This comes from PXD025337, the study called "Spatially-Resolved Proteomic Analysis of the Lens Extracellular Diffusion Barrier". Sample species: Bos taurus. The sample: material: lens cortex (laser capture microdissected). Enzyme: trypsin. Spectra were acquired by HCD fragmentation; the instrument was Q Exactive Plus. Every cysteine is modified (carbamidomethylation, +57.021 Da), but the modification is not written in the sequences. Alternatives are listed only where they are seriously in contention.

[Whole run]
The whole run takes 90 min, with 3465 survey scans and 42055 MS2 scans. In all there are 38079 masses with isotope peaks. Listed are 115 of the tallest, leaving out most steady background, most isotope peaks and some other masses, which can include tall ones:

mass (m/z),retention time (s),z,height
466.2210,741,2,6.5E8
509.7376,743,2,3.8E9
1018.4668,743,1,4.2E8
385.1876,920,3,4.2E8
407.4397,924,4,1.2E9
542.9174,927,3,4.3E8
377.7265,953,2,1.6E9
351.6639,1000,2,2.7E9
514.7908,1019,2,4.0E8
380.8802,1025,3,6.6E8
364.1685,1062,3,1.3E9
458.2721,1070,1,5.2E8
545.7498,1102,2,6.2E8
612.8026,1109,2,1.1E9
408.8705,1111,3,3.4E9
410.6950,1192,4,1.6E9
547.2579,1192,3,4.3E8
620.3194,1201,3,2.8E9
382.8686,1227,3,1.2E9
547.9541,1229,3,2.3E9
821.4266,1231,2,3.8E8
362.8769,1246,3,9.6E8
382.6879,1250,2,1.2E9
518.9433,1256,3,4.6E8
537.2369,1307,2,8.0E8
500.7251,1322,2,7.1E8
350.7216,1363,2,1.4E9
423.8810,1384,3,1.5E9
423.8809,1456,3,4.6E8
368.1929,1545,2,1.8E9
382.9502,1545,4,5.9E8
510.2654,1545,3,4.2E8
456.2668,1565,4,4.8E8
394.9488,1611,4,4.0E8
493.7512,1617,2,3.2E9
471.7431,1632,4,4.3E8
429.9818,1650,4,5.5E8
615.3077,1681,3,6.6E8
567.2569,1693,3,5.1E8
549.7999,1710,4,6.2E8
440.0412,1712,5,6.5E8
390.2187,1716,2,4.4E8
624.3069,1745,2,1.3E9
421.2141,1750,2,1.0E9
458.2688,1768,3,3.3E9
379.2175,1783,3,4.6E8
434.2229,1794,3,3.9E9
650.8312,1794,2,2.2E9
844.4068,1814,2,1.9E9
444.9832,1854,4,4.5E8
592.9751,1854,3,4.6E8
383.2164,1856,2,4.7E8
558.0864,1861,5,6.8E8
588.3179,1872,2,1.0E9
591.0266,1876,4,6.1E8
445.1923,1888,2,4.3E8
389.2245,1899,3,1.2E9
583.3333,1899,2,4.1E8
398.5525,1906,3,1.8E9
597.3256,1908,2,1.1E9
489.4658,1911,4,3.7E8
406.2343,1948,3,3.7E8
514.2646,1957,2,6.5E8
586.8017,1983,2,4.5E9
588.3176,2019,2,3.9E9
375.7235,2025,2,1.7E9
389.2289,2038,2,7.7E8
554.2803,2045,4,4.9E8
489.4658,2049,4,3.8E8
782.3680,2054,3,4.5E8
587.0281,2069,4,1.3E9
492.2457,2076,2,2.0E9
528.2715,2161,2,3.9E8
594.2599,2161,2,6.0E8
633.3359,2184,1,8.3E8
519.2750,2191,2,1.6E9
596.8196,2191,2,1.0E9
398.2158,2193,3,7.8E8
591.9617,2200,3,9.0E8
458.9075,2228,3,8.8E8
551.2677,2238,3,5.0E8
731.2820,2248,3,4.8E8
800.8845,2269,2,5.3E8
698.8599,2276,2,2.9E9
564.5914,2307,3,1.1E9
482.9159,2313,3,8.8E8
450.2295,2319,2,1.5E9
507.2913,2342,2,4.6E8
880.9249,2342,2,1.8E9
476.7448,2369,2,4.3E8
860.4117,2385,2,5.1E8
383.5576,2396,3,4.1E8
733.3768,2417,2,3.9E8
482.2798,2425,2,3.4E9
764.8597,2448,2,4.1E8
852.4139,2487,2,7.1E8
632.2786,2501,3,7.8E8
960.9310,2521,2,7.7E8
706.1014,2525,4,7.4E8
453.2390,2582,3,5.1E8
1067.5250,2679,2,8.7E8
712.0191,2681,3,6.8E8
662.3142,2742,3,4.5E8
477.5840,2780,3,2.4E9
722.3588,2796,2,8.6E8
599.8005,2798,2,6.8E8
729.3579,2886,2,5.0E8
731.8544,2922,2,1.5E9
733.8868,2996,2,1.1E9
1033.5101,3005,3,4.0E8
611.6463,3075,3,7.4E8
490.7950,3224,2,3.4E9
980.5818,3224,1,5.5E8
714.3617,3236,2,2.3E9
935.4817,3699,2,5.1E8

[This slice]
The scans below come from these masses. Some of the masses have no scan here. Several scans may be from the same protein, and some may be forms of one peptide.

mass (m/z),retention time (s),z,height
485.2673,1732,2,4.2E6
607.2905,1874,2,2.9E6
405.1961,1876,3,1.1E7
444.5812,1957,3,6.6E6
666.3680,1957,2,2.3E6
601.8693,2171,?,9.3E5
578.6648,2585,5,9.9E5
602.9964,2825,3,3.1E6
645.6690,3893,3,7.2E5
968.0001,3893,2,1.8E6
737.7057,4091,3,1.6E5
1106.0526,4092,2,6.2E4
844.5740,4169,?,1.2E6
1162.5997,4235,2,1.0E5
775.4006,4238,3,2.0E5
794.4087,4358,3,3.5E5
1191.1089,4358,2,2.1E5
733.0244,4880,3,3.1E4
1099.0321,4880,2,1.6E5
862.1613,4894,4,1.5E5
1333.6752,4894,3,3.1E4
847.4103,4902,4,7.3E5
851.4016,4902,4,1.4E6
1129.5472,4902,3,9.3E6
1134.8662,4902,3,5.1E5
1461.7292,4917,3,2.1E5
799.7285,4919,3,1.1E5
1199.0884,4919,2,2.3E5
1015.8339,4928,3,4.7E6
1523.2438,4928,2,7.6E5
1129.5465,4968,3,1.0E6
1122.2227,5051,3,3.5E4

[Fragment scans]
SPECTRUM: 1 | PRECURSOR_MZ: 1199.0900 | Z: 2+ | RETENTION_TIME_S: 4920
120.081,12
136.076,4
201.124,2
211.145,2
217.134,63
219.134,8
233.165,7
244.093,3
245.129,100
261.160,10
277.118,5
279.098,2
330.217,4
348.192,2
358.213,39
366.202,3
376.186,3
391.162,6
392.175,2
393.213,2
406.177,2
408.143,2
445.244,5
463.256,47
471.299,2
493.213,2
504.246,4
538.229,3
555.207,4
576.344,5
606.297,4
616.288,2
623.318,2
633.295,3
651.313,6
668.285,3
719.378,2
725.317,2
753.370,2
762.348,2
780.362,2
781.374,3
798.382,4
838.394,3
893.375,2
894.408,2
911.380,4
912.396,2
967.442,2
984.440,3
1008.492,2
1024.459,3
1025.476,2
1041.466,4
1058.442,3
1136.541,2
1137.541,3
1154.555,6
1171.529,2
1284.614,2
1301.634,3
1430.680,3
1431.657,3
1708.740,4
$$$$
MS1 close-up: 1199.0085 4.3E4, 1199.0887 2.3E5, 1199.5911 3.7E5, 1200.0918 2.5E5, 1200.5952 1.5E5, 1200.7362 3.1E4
Annotated peaks: 219.134 is y2, 366.202 is y3, 463.256 is y4, 576.344 is y5, 261.160 is b2, 376.186 is b3, 504.246 is b4, 651.313 is b5, 798.382 is b6, 984.440 is b8, 1041.466 is b9, 1154.555 is b10, 1301.634 is b11, 1430.680 is b12, 1708.740 is b14, 201.124 is y2-H2O, 445.244 is y4-H2O, 633.295 is b5-H2O, 780.362 is b6-H2O, 1136.541 is b10-H2O, 1137.541 is b10-NH3, 233.165 is a2, 348.192 is a3, 623.318 is a5, 244.093 is internal-GEG, 358.213 is internal-LPF, 391.162 is internal-FDQ, 408.143 is internal-EYD, 471.299 is internal-LLPF, 538.229 is internal-FDQF, 555.207 is internal-FEYD, 120.081 is immonium F, 136.076 is immonium Y
Best hit: LFDQFFGEGLFEYDLLPFLS, probability 99%

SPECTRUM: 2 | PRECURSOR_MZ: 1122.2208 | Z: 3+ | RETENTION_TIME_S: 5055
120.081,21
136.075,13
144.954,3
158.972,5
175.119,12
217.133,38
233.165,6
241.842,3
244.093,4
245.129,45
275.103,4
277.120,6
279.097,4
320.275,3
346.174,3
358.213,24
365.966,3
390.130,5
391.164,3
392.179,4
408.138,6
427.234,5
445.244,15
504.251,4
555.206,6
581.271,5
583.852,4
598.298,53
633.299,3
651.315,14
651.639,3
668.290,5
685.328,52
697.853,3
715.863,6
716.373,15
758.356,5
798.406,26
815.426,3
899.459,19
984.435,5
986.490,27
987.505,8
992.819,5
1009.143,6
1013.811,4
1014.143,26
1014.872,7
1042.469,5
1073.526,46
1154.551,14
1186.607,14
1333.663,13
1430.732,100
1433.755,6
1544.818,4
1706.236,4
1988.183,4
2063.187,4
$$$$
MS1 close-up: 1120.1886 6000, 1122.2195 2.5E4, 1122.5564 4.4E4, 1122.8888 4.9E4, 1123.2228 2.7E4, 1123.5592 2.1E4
Against scan 1, the neutral mass is about 967.48 Da heavier. Shared peaks include scan 1's b4, b5, b8 and b10. Shifted by that mass: scan 1's y2 to 1186.607 (y10 here), y3 to 1333.663 (y11 here), y4 to 1430.732 (y12 here).
Annotated peaks: 175.119 is y1, 598.298 is y4, 685.328 is y5, 798.406 is y6, 899.459 is y7, 986.490 is y8, 1073.526 is y9, 1186.607 is y10, 1333.663 is y11, 1430.732 is y12, 715.863 is y12++, 504.251 is b4, 651.315 is b5, 984.435 is b8, 1154.551 is b10, 581.271 is y4-NH3, 633.299 is b5-H2O, 233.165 is a2, 217.133 is internal-PF-CO, 244.093 is internal-DQ, 245.129 is internal-PF, 279.097 is internal-YD, 358.213 is internal-LPF, 390.130 is internal-EYD-H2O, 392.179 is internal-YDL, 408.138 is internal-EYD, 445.244 is internal-PFLS, 555.206 is internal-FEYD, 120.081 is immonium F, 136.075 is immonium Y
Best hit: LFDQFFGEGLFEYDLLPFLSSTISPYYR, probability 99%

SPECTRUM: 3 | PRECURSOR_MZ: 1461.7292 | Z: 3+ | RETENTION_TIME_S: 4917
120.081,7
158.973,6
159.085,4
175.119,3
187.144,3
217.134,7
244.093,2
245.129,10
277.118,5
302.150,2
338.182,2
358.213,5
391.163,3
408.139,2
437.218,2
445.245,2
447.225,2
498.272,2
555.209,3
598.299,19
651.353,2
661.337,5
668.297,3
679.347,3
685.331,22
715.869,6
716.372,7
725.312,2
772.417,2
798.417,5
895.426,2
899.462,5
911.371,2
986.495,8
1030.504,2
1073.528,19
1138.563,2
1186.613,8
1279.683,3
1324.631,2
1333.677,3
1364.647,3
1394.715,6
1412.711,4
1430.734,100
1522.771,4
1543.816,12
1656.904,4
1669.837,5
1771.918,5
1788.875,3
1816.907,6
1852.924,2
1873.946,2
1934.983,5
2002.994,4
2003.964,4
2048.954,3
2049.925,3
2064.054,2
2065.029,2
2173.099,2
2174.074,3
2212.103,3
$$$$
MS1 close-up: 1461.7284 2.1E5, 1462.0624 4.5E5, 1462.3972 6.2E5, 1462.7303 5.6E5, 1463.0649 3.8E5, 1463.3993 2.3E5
Against scan 2, this peptide measures about 1018.53 Da heavier. Recurring here: that scan's y6, y7, y8, y9, y10, y11, y12 and y12++. Moved by the same mass: that scan's b4 to 1522.771 (b13 here), b5 to 1669.837 (b14 here), b10 to 2173.099 (b19 here).
Annotated peaks: 175.119 is y1, 338.182 is y2, 598.299 is y4, 685.331 is y5, 798.417 is y6, 899.462 is y7, 986.495 is y8, 1073.528 is y9, 1186.613 is y10, 1333.677 is y11, 1430.734 is y12, 715.869 is y12++, 1543.816 is y13, 772.417 is y13++, 1656.904 is y14, 1771.918 is y15, 1934.983 is y16, 2064.054 is y17, 1852.924 is y31++, 679.347 is b6, 1279.683 is b11, 1394.715 is b12, 1522.771 is b13, 1669.837 is b14, 1816.907 is b15, 1873.946 is b16, 1030.504 is b18++, 2173.099 is b19, 1412.711 is y12-H2O, 498.272 is b5-H2O, 661.337 is b6-H2O, 187.144 is a2, 651.353 is a6, 217.134 is internal-PF-CO, 244.093 is internal-DQ, 245.129 is internal-PF, 277.118 is internal-FE, 302.150 is internal-GPF, 358.213 is internal-LPF, 391.163 is internal-FDQ, 408.139 is internal-EYD, 445.245 is internal-PFLS, 447.225 is internal-EGLF, 555.209 is internal-FEYD, 716.372 is internal-PSRLFD, 120.081 is immonium F
Best hit: TLGPFYPSRLFDQFFGEGLFEYDLLPFLSSTISPYYR, probability 99%

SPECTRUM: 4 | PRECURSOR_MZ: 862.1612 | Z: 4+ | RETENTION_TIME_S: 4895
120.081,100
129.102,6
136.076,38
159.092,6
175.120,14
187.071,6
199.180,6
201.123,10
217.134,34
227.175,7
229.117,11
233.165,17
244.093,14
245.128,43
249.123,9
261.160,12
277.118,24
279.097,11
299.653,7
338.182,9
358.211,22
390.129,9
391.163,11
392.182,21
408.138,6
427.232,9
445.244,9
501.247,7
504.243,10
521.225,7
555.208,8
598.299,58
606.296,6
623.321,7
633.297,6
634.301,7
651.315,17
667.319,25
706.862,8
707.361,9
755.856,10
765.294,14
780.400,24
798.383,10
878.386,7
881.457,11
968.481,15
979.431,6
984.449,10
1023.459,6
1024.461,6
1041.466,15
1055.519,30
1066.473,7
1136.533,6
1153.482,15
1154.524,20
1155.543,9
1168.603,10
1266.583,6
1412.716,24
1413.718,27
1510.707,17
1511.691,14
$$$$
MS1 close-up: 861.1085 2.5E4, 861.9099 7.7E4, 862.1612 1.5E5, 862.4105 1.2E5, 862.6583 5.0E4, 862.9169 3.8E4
Annotated peaks: 175.120 is y1, 338.182 is y2, 501.247 is y3, 598.299 is y4, 299.653 is y4++, 765.294 is y5, 878.386 is y6, 979.431 is y7, 1066.473 is y8, 1153.482 is y9, 1266.583 is y10, 1510.707 is y12, 755.856 is y12++, 261.160 is b2, 504.243 is b4, 651.315 is b5, 798.383 is b6, 984.449 is b8, 1041.466 is b9, 667.319 is y5-H3PO4, 780.400 is y6-H3PO4, 881.457 is y7-H3PO4, 968.481 is y8-H3PO4, 1055.519 is y9-H3PO4, 1168.603 is y10-H3PO4, 1412.716 is y12-H3PO4, 706.862 is y12-H3PO4++, 633.297 is b5-H2O, 1023.459 is b9-H2O, 1024.461 is b9-NH3, 1136.533 is b10-H2O, 233.165 is a2, 623.321 is a5, 187.071 is internal-GE, 199.180 is internal-LL-CO, 201.123 is internal-LS, 217.134 is internal-PF-CO, 227.175 is internal-LL, 229.117 is internal-DL, 244.093 is internal-DQ, 245.128 is internal-PF, 249.123 is internal-FE-CO, 277.118 is internal-FE, 279.097 is internal-YD, 358.211 is internal-LPF, 390.129 is internal-EYD-H2O, 391.163 is internal-FDQ, 392.182 is internal-YDL, 408.138 is internal-EYD, 445.244 is internal-PFLS, 521.225 is internal-EYDL, 555.208 is internal-FEYD, 120.081 is immonium F, 136.076 is immonium Y, 634.301 is b5-H2O 13C, 707.361 is y12-H3PO4++ 13C, 1413.718 is y12-H3PO4 13C
Best hit: LFDQFFGEGLFEYDLLPFLSSTIS(+79.97)PYYR picked at isotope +1, probability 99%

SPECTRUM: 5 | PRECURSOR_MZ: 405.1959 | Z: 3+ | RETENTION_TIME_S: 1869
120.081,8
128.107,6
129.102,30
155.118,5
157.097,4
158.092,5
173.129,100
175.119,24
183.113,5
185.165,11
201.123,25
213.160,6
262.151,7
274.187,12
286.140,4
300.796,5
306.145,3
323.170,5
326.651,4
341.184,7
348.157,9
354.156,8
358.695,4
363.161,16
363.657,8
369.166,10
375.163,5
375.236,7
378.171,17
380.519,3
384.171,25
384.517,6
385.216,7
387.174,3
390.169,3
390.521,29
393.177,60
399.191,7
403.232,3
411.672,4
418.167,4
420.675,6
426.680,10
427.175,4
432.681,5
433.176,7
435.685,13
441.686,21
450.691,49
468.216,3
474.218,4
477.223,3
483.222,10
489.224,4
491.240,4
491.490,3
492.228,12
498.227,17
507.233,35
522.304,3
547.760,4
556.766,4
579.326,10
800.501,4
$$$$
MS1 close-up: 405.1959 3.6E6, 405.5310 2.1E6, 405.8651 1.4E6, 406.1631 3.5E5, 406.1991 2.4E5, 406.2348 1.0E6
Annotated peaks: 175.119 is y1, 274.187 is y2, 403.232 is y3, 450.691 is y8++, 300.796 is y8+++, 507.233 is y9++, 556.766 is y10++, 201.123 is b2, 158.092 is y1-NH3, 385.216 is y3-H2O, 441.686 is y8-H2O++, 498.227 is y9-H2O++, 547.760 is y10-H2O++, 183.113 is b2-H2O, 173.129 is a2, 399.191 is parent-H2O+++, 185.165 is internal-VL-CO, 213.160 is internal-VL
Best hit: TVLDSGISEVR + a calcium ion in place of two protons (+37.947 Da) (site open), probability 90%

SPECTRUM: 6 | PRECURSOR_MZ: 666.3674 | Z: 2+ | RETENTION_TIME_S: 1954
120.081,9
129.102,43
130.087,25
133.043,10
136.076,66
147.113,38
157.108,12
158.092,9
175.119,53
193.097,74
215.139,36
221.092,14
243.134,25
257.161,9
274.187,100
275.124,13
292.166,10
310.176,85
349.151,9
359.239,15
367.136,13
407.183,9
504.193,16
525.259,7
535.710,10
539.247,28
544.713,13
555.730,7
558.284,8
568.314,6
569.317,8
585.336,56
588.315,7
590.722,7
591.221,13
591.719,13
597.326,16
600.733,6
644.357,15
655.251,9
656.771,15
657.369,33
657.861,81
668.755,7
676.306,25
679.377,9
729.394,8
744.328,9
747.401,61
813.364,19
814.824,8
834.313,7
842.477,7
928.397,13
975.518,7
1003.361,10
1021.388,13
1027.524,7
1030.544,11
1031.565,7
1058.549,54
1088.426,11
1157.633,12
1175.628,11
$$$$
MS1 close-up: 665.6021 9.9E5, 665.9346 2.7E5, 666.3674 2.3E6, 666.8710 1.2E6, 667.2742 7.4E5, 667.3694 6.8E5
Annotated peaks: 175.119 is y1, 274.187 is y2, 747.401 is y7, 975.518 is y9, 1175.628 is y11, 588.315 is y11++, 585.336 is b5, 729.394 is b7, 842.477 is b8, 1058.549 is b10, 157.108 is y1-H2O, 158.092 is y1-NH3, 257.161 is y2-NH3, 568.314 is b5-NH3, 657.369 is parent-H2O++, 657.861 is parent-NH3++
Best hit: RTVLDSGISEVR, probability 99%

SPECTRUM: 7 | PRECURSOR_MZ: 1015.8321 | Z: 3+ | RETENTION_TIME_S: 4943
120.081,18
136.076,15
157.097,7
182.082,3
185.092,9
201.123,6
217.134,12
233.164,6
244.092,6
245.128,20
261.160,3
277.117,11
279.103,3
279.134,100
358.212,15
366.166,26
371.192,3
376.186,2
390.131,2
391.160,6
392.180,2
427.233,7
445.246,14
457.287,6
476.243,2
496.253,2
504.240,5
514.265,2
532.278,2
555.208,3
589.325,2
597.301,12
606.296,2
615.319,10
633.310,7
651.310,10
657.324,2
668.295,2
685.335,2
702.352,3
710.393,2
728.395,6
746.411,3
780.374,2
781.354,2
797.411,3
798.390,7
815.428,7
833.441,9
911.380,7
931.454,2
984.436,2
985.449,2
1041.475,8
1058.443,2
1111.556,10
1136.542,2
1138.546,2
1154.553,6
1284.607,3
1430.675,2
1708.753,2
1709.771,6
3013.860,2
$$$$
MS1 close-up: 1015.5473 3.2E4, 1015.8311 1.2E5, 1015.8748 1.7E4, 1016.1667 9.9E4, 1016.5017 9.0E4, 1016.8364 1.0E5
Compared with scan 2, the neutral mass is about 319.17 Da lighter. The peaks in common include scan 2's b4, b5, b8 and b10. Shifted by that mass: scan 2's y4 to 279.134 (y2 here), y5 to 366.166 (y3 here), y12 to 1111.556 (y10 here).
Annotated peaks: 182.082 is y1, 279.134 is y2, 366.166 is y3, 1111.556 is y10, 261.160 is b2, 376.186 is b3, 504.240 is b4, 651.310 is b5, 798.390 is b6, 984.436 is b8, 1041.475 is b9, 1154.553 is b10, 1430.675 is b12, 1708.753 is b14, 633.310 is b5-H2O, 780.374 is b6-H2O, 781.354 is b6-NH3, 1136.542 is b10-H2O, 1284.607 is b11-NH3, 233.164 is a2, 157.097 is internal-SP-CO, 185.092 is internal-SP, 201.123 is internal-LS, 217.134 is internal-PF-CO, 244.092 is internal-DQ, 245.128 is internal-PF, 277.117 is internal-FE, 358.212 is internal-LPF, 391.160 is internal-FDQ, 392.180 is internal-YDL, 445.246 is internal-PFLS, 532.278 is internal-PFLSS, 555.208 is internal-FEYD, 120.081 is immonium F, 136.076 is immonium Y
Best hit: LFDQFFGEGLFEYDLLPFLSSTISPY, probability 99%

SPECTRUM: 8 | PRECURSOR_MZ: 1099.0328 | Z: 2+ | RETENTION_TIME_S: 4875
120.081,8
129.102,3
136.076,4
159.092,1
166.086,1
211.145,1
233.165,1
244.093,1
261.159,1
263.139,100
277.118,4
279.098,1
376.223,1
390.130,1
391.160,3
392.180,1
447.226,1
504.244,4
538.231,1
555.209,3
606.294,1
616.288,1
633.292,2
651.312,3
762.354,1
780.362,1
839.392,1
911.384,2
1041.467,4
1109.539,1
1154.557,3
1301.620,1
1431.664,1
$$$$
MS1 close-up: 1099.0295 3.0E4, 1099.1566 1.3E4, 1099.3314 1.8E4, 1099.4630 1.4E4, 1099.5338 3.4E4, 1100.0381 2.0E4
Relative to scan 1, this peptide measures about 200.11 Da lighter. Shared peaks include scan 1's b2, b4, b5, b9, b10 and b11. Moved by the same mass: scan 1's y3 to 166.086 (y1 here), y4 to 263.139 (y2 here), y5 to 376.223 (y3 here).
Annotated peaks: 166.086 is y1, 263.139 is y2, 376.223 is y3, 261.159 is b2, 504.244 is b4, 651.312 is b5, 1041.467 is b9, 1154.557 is b10, 1301.620 is b11, 233.165 is a2, 211.145 is internal-LP, 244.093 is internal-DQ, 277.118 is internal-FE, 279.098 is internal-YD, 391.160 is internal-FDQ, 392.180 is internal-YDL, 447.226 is internal-EGLF, 538.231 is internal-FDQF, 555.209 is internal-FEYD, 120.081 is immonium F, 136.076 is immonium Y
Best hit: LFDQFFGEGLFEYDLLPF, probability 99%

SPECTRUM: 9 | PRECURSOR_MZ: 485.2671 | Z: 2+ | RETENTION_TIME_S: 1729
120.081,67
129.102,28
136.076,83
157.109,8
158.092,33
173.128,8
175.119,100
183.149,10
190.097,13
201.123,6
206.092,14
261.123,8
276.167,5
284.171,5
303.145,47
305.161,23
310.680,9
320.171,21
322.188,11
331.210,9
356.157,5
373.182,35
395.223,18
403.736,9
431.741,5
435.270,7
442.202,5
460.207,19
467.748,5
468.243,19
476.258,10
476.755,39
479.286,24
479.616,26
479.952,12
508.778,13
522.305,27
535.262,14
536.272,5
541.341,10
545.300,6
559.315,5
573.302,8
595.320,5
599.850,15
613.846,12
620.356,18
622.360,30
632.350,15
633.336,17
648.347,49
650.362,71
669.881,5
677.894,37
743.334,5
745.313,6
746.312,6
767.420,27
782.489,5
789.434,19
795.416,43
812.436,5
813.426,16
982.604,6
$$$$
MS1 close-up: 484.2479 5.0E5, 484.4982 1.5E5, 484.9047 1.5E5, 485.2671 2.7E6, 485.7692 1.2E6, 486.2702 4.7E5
Annotated peaks: 175.119 is y1, 322.188 is y2, 435.270 is y3, 522.305 is y4, 650.362 is y5, 403.736 is y6++, 320.171 is b2, 535.262 is b4, 648.347 is b5, 795.416 is b6, 157.109 is y1-H2O, 158.092 is y1-NH3, 305.161 is y2-NH3, 632.350 is y5-H2O, 633.336 is y5-NH3, 789.434 is y6-NH3, 395.223 is y6-NH3++, 303.145 is b2-NH3, 620.356 is a5, 767.420 is a6, 476.258 is parent-H2O++, 476.755 is parent-NH3++, 173.128 is internal-SL-CO, 201.123 is internal-SL, 120.081 is immonium F, 136.076 is immonium Y
Best hit: YRQSLFR, probability 99%

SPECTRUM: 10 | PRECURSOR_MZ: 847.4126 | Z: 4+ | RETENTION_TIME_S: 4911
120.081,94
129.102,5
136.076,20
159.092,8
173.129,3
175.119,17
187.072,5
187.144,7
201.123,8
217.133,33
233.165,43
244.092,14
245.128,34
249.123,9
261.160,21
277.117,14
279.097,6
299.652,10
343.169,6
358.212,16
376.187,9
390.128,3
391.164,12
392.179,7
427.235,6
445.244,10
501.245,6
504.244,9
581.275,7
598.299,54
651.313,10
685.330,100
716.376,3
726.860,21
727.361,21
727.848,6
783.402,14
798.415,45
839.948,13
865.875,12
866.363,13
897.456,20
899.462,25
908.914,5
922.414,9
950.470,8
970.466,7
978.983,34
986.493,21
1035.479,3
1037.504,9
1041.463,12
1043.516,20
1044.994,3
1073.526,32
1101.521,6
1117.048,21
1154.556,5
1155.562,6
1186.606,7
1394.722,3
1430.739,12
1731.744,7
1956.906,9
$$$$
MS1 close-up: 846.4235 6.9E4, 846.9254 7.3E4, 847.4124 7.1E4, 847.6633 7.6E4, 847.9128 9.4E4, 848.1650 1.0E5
Annotated peaks: no ion series assigned
Best hit: no reliable match

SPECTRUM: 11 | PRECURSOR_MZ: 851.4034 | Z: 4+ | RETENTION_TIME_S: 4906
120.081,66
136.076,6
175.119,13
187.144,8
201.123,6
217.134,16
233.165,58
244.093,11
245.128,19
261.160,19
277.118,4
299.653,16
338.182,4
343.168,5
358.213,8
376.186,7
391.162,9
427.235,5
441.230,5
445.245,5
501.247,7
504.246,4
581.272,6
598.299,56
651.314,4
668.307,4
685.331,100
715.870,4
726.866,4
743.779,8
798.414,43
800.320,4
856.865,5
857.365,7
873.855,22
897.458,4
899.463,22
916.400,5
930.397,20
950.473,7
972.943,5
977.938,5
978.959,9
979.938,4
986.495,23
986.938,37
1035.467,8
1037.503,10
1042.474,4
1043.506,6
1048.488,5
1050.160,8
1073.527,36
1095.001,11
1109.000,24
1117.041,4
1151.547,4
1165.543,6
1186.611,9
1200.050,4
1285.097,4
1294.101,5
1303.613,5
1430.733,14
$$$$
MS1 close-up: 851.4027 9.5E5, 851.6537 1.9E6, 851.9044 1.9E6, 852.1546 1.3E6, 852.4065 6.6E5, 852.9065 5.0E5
Against scan 2, the neutral mass is about 37.94 Da heavier. Recurring here: that scan's y5, y6, y7, y8, y9, y10, y12 and y12++.
Annotated peaks: 175.119 is y1, 338.182 is y2, 501.247 is y3, 598.299 is y4, 299.653 is y4++, 685.331 is y5, 343.168 is y5++, 798.414 is y6, 899.463 is y7, 986.495 is y8, 1073.527 is y9, 1186.611 is y10, 1430.733 is y12, 715.870 is y12++, 261.160 is b2, 376.186 is b3, 504.246 is b4, 651.314 is b5, 581.272 is y4-NH3, 668.307 is y5-NH3, 441.230 is y7-H2O++, 1294.101 is y22-H2O++, 233.165 is a2, 201.123 is internal-LS, 217.134 is internal-PF-CO, 244.093 is internal-DQ, 245.128 is internal-PF, 358.213 is internal-LPF, 391.162 is internal-FDQ, 445.245 is internal-PFLS, 120.081 is immonium F, 136.076 is immonium Y
Best hit: LFDQFFGEGLFEYDLLPFLSSTISPYYR and a calcium ion in place of two protons (+37.947 Da), position not fixed by the fragments, probability 90%

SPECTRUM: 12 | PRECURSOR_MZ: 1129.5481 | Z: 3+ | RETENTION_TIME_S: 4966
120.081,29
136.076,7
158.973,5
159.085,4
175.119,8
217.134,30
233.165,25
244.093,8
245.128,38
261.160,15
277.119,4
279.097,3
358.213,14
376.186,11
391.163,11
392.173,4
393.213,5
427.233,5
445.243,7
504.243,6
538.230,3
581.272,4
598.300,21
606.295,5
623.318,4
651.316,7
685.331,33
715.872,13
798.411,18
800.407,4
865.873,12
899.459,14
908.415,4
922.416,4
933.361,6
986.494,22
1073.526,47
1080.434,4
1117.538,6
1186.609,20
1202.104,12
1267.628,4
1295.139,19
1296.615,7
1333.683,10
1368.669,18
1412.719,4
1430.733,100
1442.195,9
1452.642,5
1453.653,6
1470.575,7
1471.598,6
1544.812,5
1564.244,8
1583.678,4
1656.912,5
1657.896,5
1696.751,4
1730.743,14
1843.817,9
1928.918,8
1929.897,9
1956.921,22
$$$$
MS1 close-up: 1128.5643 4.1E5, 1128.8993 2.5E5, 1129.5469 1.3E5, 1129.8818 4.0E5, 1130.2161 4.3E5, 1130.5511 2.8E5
Against scan 2, this peptide measures about 21.98 Da heavier. Recurring here: scan 2's y6, y7, y8, y9, y10, y11, y12 and y12++.
Annotated peaks: 175.119 is y1, 598.300 is y4, 685.331 is y5, 798.411 is y6, 899.459 is y7, 986.494 is y8, 1073.526 is y9, 1186.609 is y10, 1333.683 is y11, 1430.733 is y12, 715.872 is y12++, 1656.912 is y14, 1202.104 is y20++, 1295.139 is y22++, 1368.669 is y23++, 1442.195 is y24++, 261.160 is b2, 376.186 is b3, 504.243 is b4, 651.316 is b5, 1452.642 is b12, 1730.743 is b14, 1843.817 is b15, 1956.921 is b16, 581.272 is y4-NH3, 1412.719 is y12-H2O, 233.165 is a2, 623.318 is a5, 1928.918 is a16, 217.134 is internal-PF-CO, 244.093 is internal-DQ, 245.128 is internal-PF, 279.097 is internal-YD, 358.213 is internal-LPF, 391.163 is internal-FDQ, 445.243 is internal-PFLS, 538.230 is internal-FDQF, 120.081 is immonium F, 136.076 is immonium Y, 1453.653 is b12 13C
Best hit: LFDQFFGEGLFEYDLLPFLSSTISPYYR, carrying a sodium ion in place of a proton (+21.982 Da) at an undetermined site, probability 90%

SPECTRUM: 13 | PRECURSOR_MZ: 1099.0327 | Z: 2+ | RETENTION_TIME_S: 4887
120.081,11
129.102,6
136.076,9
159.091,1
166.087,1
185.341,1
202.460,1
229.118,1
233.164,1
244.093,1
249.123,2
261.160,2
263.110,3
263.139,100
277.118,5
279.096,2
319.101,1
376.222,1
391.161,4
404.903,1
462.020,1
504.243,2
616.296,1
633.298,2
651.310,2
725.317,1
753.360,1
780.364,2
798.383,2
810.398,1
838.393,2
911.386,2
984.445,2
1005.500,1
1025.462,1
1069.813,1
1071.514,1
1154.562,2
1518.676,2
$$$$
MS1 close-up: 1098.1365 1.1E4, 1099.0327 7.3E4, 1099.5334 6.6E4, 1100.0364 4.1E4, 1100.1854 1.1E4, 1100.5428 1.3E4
The same precursor as scan 8 and at about the same time. The peaks in common include that scan's b2, b4, b5, b10, y1, y2 and y3.
Annotated peaks: 166.087 is y1, 263.139 is y2, 376.222 is y3, 261.160 is b2, 504.243 is b4, 651.310 is b5, 798.383 is b6, 984.445 is b8, 1154.562 is b10, 633.298 is b5-H2O, 780.364 is b6-H2O, 233.164 is a2, 229.118 is internal-DL, 244.093 is internal-DQ, 249.123 is internal-FE-CO, 277.118 is internal-FE, 279.096 is internal-YD, 391.161 is internal-FDQ, 120.081 is immonium F, 136.076 is immonium Y
Best hit: LFDQFFGEGLFEYDLLPF, probability 99%

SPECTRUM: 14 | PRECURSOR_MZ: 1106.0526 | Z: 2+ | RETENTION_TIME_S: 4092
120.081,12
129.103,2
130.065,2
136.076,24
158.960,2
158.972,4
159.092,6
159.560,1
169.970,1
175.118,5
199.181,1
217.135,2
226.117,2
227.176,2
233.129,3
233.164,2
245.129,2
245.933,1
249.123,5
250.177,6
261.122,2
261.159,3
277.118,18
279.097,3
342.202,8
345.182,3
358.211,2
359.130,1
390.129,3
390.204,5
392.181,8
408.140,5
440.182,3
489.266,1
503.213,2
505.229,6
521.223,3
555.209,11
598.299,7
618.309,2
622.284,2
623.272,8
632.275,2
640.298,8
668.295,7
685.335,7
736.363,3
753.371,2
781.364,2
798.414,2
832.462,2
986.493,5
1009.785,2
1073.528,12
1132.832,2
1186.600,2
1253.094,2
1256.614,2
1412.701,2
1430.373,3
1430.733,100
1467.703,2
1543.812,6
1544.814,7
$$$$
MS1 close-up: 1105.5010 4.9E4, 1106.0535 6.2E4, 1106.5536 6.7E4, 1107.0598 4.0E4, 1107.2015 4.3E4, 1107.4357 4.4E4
Compared with scan 2, this peptide measures about 1153.55 Da lighter. Shared peaks include scan 2's y1, y4, y5, y6, y8, y9, y10 and y12.
Annotated peaks: 175.118 is y1, 598.299 is y4, 685.335 is y5, 798.414 is y6, 986.493 is y8, 1073.528 is y9, 1186.600 is y10, 1430.733 is y12, 1543.812 is y13, 277.118 is b2, 440.182 is b3, 555.209 is b4, 668.295 is b5, 249.123 is a2, 640.298 is a5, 199.181 is internal-LL-CO, 217.135 is internal-PF-CO, 227.176 is internal-LL, 233.129 is internal-PY-CO, 233.164 is internal-FL-CO, 245.129 is internal-PF, 261.122 is internal-PY, 261.159 is internal-FL, 279.097 is internal-YD, 342.202 is internal-DLL, 358.211 is internal-LPF, 390.129 is internal-EYD-H2O, 392.181 is internal-YDL, 408.140 is internal-EYD, 521.223 is internal-EYDL, 120.081 is immonium F, 136.076 is immonium Y, 1544.814 is y13 13C
Best hit: FEYDLLPFLSSTISPYYR, probability 99%

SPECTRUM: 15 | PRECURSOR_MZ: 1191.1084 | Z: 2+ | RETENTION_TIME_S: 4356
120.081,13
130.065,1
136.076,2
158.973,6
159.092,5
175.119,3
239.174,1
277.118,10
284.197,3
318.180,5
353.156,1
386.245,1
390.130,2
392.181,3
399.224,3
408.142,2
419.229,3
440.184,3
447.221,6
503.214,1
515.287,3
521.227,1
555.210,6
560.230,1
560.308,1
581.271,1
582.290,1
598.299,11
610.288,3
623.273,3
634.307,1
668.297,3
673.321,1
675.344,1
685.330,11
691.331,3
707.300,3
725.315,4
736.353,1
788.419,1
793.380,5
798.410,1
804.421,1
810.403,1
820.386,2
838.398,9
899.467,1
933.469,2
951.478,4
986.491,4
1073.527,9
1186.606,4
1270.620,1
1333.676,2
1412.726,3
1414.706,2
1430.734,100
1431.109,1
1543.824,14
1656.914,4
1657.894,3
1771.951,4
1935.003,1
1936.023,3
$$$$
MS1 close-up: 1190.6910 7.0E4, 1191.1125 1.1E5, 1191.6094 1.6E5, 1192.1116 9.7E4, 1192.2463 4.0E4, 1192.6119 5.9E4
Compared with scan 14, the neutral mass is about 170.11 Da heavier. Shared peaks include that scan's y4, y5, y6, y8, y9, y10, y12 and y13. Moved by the same mass: scan 14's b2 to 447.221 (b4 here), b3 to 610.288 (b5 here), b4 to 725.315 (b6 here), b5 to 838.398 (b7 here).
Annotated peaks: 175.119 is y1, 598.299 is y4, 685.330 is y5, 798.410 is y6, 899.467 is y7, 986.491 is y8, 1073.527 is y9, 1186.606 is y10, 1333.676 is y11, 1430.734 is y12, 1543.824 is y13, 1656.914 is y14, 1771.951 is y15, 1935.003 is y16, 318.180 is b3, 447.221 is b4, 610.288 is b5, 725.315 is b6, 838.398 is b7, 951.478 is b8, 581.271 is y4-NH3, 668.297 is y5-NH3, 1412.726 is y12-H2O, 707.300 is b6-H2O, 820.386 is b7-H2O, 933.469 is b8-H2O, 419.229 is a4, 582.290 is a5, 810.403 is a7, 277.118 is internal-FE, 390.130 is internal-EYD-H2O, 392.181 is internal-YDL, 399.224 is internal-TISP, 408.142 is internal-EYD, 440.184 is internal-FEY, 521.227 is internal-EYDL, 555.210 is internal-FEYD, 120.081 is immonium F, 136.076 is immonium Y
Best hit: GLFEYDLLPFLSSTISPYYR, probability 99%

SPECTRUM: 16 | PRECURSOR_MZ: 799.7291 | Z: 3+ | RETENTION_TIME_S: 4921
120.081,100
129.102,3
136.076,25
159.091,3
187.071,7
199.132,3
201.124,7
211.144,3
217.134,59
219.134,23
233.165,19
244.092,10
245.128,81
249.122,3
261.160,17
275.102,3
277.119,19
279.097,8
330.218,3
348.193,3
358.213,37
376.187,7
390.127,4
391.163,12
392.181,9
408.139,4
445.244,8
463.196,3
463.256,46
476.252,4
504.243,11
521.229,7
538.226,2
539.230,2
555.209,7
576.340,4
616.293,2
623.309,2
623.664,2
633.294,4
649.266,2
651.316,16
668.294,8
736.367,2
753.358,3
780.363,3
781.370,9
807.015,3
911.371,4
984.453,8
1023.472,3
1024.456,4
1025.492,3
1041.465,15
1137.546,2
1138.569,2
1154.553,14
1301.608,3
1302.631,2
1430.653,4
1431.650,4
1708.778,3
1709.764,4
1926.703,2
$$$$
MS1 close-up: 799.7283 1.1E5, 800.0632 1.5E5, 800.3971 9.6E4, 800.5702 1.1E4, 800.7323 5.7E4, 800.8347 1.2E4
The same neutral mass as scan 1, at another charge and at about the same time. The peaks in common include that scan's b8, b9, b10, b11, b12, y2, y4 and y5.
Annotated peaks: 219.134 is y2, 463.256 is y4, 576.340 is y5, 261.160 is b2, 376.187 is b3, 504.243 is b4, 651.316 is b5, 984.453 is b8, 1041.465 is b9, 1154.553 is b10, 1301.608 is b11, 1430.653 is b12, 1708.778 is b14, 201.124 is y2-H2O, 445.244 is y4-H2O, 633.294 is b5-H2O, 780.363 is b6-H2O, 1023.472 is b9-H2O, 1024.456 is b9-NH3, 233.165 is a2, 348.193 is a3, 476.252 is a4, 187.071 is internal-GE, 211.144 is internal-LP, 217.134 is internal-PF-CO, 244.092 is internal-DQ, 245.128 is internal-PF, 249.122 is internal-FE-CO, 277.119 is internal-FE, 279.097 is internal-YD, 358.213 is internal-LPF, 390.127 is internal-EYD-H2O, 391.163 is internal-FDQ, 392.181 is internal-YDL, 408.139 is internal-EYD, 521.229 is internal-EYDL, 538.226 is internal-FDQF, 555.209 is internal-FEYD, 120.081 is immonium F, 136.076 is immonium Y, 1431.650 is b12 13C
Best hit: LFDQFFGEGLFEYDLLPFLS, probability 99%

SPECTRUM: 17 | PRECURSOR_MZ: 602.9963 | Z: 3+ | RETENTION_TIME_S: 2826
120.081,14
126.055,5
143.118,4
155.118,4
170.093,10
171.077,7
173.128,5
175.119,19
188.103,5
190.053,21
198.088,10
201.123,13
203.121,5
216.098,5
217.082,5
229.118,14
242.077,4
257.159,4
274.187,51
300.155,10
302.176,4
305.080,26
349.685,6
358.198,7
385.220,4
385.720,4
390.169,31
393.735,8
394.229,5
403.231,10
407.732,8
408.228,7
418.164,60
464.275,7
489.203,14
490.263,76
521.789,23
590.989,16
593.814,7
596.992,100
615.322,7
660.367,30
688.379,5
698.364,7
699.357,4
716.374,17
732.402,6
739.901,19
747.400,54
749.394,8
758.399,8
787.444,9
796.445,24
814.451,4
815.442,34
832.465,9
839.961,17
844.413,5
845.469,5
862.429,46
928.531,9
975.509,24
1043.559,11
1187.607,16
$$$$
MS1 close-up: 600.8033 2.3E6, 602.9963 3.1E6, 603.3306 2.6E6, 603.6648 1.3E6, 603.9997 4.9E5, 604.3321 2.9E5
Compared with scan 6, this peptide measures about 475.25 Da heavier. Recurring here: that scan's y1, y2, y7 and y9.
Annotated peaks: 175.119 is y1, 274.187 is y2, 403.231 is y3, 490.263 is y4, 302.176 is y5++, 660.367 is y6, 747.400 is y7, 862.429 is y8, 975.509 is y9, 739.901 is y13++, 796.445 is y14++, 839.961 is y15++, 216.098 is b2, 832.465 is b7, 257.159 is y2-NH3, 385.220 is y3-H2O, 844.413 is y8-H2O, 787.444 is y14-H2O++, 198.088 is b2-H2O, 615.322 is b5-NH3, 716.374 is b6-NH3, 358.198 is b6-H2O++, 814.451 is b7-H2O, 815.442 is b7-NH3, 407.732 is b7-H2O++, 408.228 is b7-NH3++, 928.531 is b8-NH3, 464.275 is b8-H2O++, 1043.559 is b9-NH3, 521.789 is b9-H2O++, 1187.607 is b11-NH3, 593.814 is b11-H2O++, 758.399 is b14-H2O++, 188.103 is a2, 596.992 is parent-H2O+++, 173.128 is internal-SL-CO, 201.123 is internal-SL, 217.082 is internal-SE, 229.118 is internal-LD, 120.081 is immonium F
Best hit: QSLFRTVLDSGISEVR, probability 99%

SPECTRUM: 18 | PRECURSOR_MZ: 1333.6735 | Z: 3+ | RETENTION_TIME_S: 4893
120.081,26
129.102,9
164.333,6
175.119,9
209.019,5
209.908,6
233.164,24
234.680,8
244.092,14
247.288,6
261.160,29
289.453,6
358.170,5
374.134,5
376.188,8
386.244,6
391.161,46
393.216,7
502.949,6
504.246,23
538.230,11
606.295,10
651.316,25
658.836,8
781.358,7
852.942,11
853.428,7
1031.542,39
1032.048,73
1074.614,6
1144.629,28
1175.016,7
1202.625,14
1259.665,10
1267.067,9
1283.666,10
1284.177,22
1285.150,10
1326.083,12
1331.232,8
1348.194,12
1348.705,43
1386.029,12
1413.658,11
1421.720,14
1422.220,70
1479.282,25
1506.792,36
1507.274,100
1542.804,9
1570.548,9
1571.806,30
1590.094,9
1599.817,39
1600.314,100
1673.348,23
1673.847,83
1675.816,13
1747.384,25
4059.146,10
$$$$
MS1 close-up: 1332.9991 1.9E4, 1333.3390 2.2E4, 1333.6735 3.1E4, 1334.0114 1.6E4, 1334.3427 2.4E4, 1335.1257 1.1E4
Annotated peaks: 175.119 is y1, 658.836 is y10++, 852.942 is y14++, 1031.542 is y17++, 1144.629 is y19++, 1283.666 is y21++, 1348.194 is y22++, 1421.720 is y23++, 1506.792 is y25++, 1599.817 is y27++, 1673.348 is y28++, 261.160 is b2, 376.188 is b3, 504.246 is b4, 651.316 is b5, 781.358 is b6-NH3, 233.164 is a2, 244.092 is internal-GEG, 391.161 is internal-FDQ, 538.230 is internal-FDQF, 120.081 is immonium F, 1032.048 is y17++ 13C, 1284.177 is y21++ 13C, 1348.705 is y22++ 13C, 1422.220 is y23++ 13C, 1600.314 is y27++ 13C, 1673.847 is y28++ 13C
Best hit: LFDQFFGEGLFEYDLLPFLSSTISPYYRQSLFR picked at isotope +3, probability 85%

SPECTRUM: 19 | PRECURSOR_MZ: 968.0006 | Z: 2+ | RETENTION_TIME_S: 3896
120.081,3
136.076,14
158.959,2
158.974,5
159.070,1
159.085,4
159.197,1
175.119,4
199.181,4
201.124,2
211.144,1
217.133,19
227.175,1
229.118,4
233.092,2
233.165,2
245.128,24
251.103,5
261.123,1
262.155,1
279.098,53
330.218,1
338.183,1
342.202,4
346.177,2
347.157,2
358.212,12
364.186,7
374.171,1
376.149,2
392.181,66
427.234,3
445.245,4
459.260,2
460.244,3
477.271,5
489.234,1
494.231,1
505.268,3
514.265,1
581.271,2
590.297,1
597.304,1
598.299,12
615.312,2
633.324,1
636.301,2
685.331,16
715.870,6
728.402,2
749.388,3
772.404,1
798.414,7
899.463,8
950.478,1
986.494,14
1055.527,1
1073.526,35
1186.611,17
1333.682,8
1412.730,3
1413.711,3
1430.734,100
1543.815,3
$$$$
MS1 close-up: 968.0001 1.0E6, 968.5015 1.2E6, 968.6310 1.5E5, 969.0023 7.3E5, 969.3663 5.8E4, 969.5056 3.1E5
Relative to scan 14, this peptide measures about 276.10 Da lighter. The peaks in common include scan 14's y4, y5, y6, y8, y9, y10, y12 and y13. Shifted by that mass: scan 14's b4 to 279.098 (b2 here), b5 to 392.181 (b3 here).
Annotated peaks: 175.119 is y1, 338.183 is y2, 598.299 is y4, 685.331 is y5, 798.414 is y6, 899.463 is y7, 986.494 is y8, 1073.526 is y9, 1186.611 is y10, 1333.682 is y11, 1430.734 is y12, 715.870 is y12++, 1543.815 is y13, 279.098 is b2, 392.181 is b3, 505.268 is b4, 749.388 is b6, 581.271 is y4-NH3, 1412.730 is y12-H2O, 1413.711 is y12-NH3, 374.171 is b3-H2O, 251.103 is a2, 364.186 is a3, 477.271 is a4, 199.181 is internal-LL-CO, 201.124 is internal-LS, 211.144 is internal-LP, 217.133 is internal-PF-CO, 227.175 is internal-LL, 229.118 is internal-DL, 245.128 is internal-PF, 261.123 is internal-PY, 342.202 is internal-DLL, 358.212 is internal-LPF, 445.245 is internal-PFLS, 633.324 is internal-PFLSST, 120.081 is immonium F, 136.076 is immonium Y
Best hit: YDLLPFLSSTISPYYR, probability 99%

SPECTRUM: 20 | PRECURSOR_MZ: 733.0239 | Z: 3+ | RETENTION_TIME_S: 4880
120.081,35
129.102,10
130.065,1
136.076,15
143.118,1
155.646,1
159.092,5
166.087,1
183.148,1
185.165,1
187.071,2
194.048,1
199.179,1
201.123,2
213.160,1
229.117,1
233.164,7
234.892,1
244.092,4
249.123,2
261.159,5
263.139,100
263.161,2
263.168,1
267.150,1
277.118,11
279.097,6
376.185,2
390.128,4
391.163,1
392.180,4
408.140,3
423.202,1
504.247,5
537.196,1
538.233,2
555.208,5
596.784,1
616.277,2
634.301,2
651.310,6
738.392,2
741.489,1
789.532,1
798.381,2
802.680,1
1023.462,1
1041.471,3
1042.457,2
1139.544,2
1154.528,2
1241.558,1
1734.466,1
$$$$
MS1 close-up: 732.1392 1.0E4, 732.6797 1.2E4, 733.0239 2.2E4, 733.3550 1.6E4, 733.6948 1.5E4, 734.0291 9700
The same neutral mass as scan 13, at another charge and at about the same time. Recurring here: scan 13's b2, b4, b5, b6, y1 and y2.
Annotated peaks: 166.087 is y1, 263.139 is y2, 261.159 is b2, 376.185 is b3, 504.247 is b4, 651.310 is b5, 798.381 is b6, 1041.471 is b9, 1023.462 is b9-H2O, 233.164 is a2, 187.071 is internal-GE, 201.123 is internal-DL-CO, 229.117 is internal-DL, 244.092 is internal-DQ, 249.123 is internal-FE-CO, 277.118 is internal-FE, 279.097 is internal-YD, 390.128 is internal-EYD-H2O, 391.163 is internal-FDQ, 392.180 is internal-YDL, 408.140 is internal-EYD, 423.202 is internal-QFF, 538.233 is internal-FDQF, 555.208 is internal-FEYD, 120.081 is immonium F, 136.076 is immonium Y
Best hit: LFDQFFGEGLFEYDLLPF, probability 90%

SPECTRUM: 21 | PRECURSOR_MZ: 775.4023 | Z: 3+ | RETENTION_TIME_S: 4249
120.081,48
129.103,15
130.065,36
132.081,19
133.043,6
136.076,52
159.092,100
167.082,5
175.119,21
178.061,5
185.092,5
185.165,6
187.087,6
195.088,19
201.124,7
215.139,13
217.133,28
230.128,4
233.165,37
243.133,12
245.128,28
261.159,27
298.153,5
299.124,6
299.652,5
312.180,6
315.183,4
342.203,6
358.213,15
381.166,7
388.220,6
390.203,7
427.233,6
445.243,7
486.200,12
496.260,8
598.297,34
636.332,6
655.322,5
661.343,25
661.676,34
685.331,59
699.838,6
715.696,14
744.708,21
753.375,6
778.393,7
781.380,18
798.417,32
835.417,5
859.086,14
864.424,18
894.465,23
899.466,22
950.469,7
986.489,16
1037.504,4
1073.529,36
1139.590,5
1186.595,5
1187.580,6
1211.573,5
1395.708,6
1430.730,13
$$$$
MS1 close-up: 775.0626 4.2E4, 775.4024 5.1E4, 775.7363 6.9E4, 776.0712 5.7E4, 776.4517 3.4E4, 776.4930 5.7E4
Compared with scan 15, this peptide measures about 57.02 Da lighter. Recurring here: that scan's y4, y5, y6, y7, y8, y9, y10 and y12. Shifted by that mass: scan 15's b3 to 261.159 (b2 here), b4 to 390.203 (b3 here), b7 to 781.380 (b6 here), b8 to 894.465 (b7 here).
Annotated peaks: 175.119 is y1, 598.297 is y4, 299.652 is y4++, 685.331 is y5, 798.417 is y6, 899.466 is y7, 986.489 is y8, 1073.529 is y9, 1186.595 is y10, 1430.730 is y12, 261.159 is b2, 390.203 is b3, 781.380 is b6, 894.465 is b7, 233.165 is a2, 167.082 is internal-SP-H2O, 185.092 is internal-SP, 201.124 is internal-LS, 215.139 is internal-TI, 217.133 is internal-PF-CO, 245.128 is internal-PF, 342.203 is internal-DLL, 358.213 is internal-LPF, 445.243 is internal-PFLS, 120.081 is immonium F, 136.076 is immonium Y
Best hit: LFEYDLLPFLSSTISPYYR, probability 99%

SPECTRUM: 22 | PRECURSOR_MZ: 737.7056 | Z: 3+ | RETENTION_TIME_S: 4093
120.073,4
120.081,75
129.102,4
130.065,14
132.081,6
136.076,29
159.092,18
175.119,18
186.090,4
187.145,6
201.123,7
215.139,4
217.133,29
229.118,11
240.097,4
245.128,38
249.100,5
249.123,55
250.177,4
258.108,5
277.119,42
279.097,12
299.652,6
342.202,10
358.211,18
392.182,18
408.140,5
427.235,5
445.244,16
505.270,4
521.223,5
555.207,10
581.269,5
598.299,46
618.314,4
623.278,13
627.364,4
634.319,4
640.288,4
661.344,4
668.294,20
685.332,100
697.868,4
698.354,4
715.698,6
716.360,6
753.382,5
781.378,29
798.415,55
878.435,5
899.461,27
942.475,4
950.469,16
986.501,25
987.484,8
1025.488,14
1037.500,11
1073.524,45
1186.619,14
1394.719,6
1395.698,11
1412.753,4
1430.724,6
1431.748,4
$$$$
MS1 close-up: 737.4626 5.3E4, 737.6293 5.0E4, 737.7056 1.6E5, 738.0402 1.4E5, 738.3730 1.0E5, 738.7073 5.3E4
The same neutral mass as scan 14, at another charge and at about the same time. Recurring here: scan 14's y1, y4, y5, y6, y8, y9, y10 and y12.
Annotated peaks: 175.119 is y1, 598.299 is y4, 299.652 is y4++, 685.332 is y5, 798.415 is y6, 899.461 is y7, 986.501 is y8, 1073.524 is y9, 1186.619 is y10, 1430.724 is y12, 277.119 is b2, 555.207 is b4, 668.294 is b5, 781.378 is b6, 878.435 is b7, 1025.488 is b8, 581.269 is y4-NH3, 1395.698 is b12-H2O, 249.123 is a2, 753.382 is a6, 187.145 is internal-TI-CO, 201.123 is internal-LS, 215.139 is internal-TI, 217.133 is internal-PF-CO, 229.118 is internal-DL, 245.128 is internal-PF, 279.097 is internal-YD, 342.202 is internal-DLL, 358.211 is internal-LPF, 392.182 is internal-YDL, 408.140 is internal-EYD, 445.244 is internal-PFLS, 505.270 is internal-YDLL, 521.223 is internal-EYDL, 120.081 is immonium F, 136.076 is immonium Y
Best hit: FEYDLLPFLSSTISPYYR, probability 99%

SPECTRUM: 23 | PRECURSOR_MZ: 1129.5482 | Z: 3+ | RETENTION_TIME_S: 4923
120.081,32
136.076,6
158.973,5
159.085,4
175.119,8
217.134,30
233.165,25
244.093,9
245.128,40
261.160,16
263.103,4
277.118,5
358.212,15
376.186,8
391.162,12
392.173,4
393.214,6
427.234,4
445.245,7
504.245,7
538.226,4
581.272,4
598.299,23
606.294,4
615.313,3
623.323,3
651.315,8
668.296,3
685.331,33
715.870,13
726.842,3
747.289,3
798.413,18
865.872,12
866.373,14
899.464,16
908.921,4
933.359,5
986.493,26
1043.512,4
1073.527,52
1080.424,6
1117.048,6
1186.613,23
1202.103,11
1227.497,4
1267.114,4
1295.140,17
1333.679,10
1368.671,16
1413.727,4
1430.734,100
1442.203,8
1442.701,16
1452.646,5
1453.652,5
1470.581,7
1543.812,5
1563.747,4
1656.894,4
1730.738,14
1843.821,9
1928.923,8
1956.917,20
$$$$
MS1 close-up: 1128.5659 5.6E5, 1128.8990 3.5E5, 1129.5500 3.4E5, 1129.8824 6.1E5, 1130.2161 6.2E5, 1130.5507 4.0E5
The same precursor as scan 12. A modification may sit on another residue here, which would move the fragments between the two sites. Recurring here: scan 12's y11, y12, y12++, y14, y20++, y22++, y23++ and y24++.
Annotated peaks: 175.119 is y1, 598.299 is y4, 685.331 is y5, 798.413 is y6, 899.464 is y7, 986.493 is y8, 1073.527 is y9, 1186.613 is y10, 1333.679 is y11, 1430.734 is y12, 715.870 is y12++, 1543.812 is y13, 1656.894 is y14, 1043.512 is y17++, 1117.048 is y18++, 1202.103 is y20++, 1295.140 is y22++, 1368.671 is y23++, 1442.203 is y24++, 1563.747 is y26++, 261.160 is b2, 376.186 is b3, 504.245 is b4, 651.315 is b5, 1730.738 is b14, 1843.821 is b15, 1956.917 is b16, 581.272 is y4-NH3, 233.165 is a2, 623.323 is a5, 1928.923 is a16, 217.134 is internal-PF-CO, 244.093 is internal-DQ, 245.128 is internal-PF, 263.103 is internal-FD, 277.118 is internal-FE, 358.212 is internal-LPF, 391.162 is internal-FDQ, 445.245 is internal-PFLS, 538.226 is internal-FDQF, 120.081 is immonium F, 136.076 is immonium Y, 1442.701 is y24++ 13C
Best hit: LFDQFFGEGLFEYDLLPFLSSTISPYYR with a sodium ion in place of a proton (+21.982 Da) (unlocalised), probability 90%

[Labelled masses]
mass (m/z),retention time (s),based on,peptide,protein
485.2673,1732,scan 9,YRQSLFR,CRYAA
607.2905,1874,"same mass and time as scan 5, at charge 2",TVLDSGISEVR with a calcium ion in place of two protons (+37.947 Da) (unlocalised),CRYAA
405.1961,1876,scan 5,"TVLDSGISEVR plus a calcium ion in place of two protons (+37.947 Da), site not determined",CRYAA
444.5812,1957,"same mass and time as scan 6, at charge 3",RTVLDSGISEVR,CRYAA
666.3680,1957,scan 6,RTVLDSGISEVR,CRYAA
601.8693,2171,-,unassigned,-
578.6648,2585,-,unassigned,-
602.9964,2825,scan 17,QSLFRTVLDSGISEVR,CRYAA
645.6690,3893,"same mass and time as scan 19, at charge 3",YDLLPFLSSTISPYYR,CRYAA
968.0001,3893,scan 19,YDLLPFLSSTISPYYR,CRYAA
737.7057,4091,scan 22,FEYDLLPFLSSTISPYYR,CRYAA
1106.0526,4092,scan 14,FEYDLLPFLSSTISPYYR,CRYAA
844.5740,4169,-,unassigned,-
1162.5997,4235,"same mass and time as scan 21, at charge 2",LFEYDLLPFLSSTISPYYR,CRYAA
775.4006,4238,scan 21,LFEYDLLPFLSSTISPYYR,CRYAA
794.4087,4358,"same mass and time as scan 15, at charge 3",GLFEYDLLPFLSSTISPYYR,CRYAA
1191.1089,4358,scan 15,GLFEYDLLPFLSSTISPYYR,CRYAA
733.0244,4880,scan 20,LFDQFFGEGLFEYDLLPF,CRYAA
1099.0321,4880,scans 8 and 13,LFDQFFGEGLFEYDLLPF,CRYAA
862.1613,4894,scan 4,LFDQFFGEGLFEYDLLPFLSSTIS(+79.97)PYYR picked at isotope +1,CRYAA
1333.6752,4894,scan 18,LFDQFFGEGLFEYDLLPFLSSTISPYYRQSLFR picked at isotope +3,CRYAA
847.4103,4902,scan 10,unassigned,-
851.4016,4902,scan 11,LFDQFFGEGLFEYDLLPFLSSTISPYYR with a calcium ion in place of two protons (+37.947 Da) (unlocalised),CRYAA
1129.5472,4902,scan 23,LFDQFFGEGLFEYDLLPFLSSTISPYYR + a sodium ion in place of a proton (+21.982 Da) (site open),CRYAA
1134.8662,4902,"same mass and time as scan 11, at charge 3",LFDQFFGEGLFEYDLLPFLSSTISPYYR with a calcium ion in place of two protons (+37.947 Da); the site is not settled,CRYAA
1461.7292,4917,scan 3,TLGPFYPSRLFDQFFGEGLFEYDLLPFLSSTISPYYR,CRYAA
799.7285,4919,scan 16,LFDQFFGEGLFEYDLLPFLS,CRYAA
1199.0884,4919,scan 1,LFDQFFGEGLFEYDLLPFLS,CRYAA
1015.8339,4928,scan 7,LFDQFFGEGLFEYDLLPFLSSTISPY,CRYAA
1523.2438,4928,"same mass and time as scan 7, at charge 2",LFDQFFGEGLFEYDLLPFLSSTISPY,CRYAA
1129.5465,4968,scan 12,"LFDQFFGEGLFEYDLLPFLSSTISPYYR plus a sodium ion in place of a proton (+21.982 Da), site not determined",CRYAA
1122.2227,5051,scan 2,LFDQFFGEGLFEYDLLPFLSSTISPYYR,CRYAA

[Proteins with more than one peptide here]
- Scans 1, 2, 3, 4, 5, 6, 7, 8, 9, 11, 12, 13, 14, 15, 16, 17, 18, 19, 20, 21, 22 and 23: 14 peptides of Alpha-crystallin A chain (CRYAA, P02470). These scans cover residues 13-65 of its 173 residues.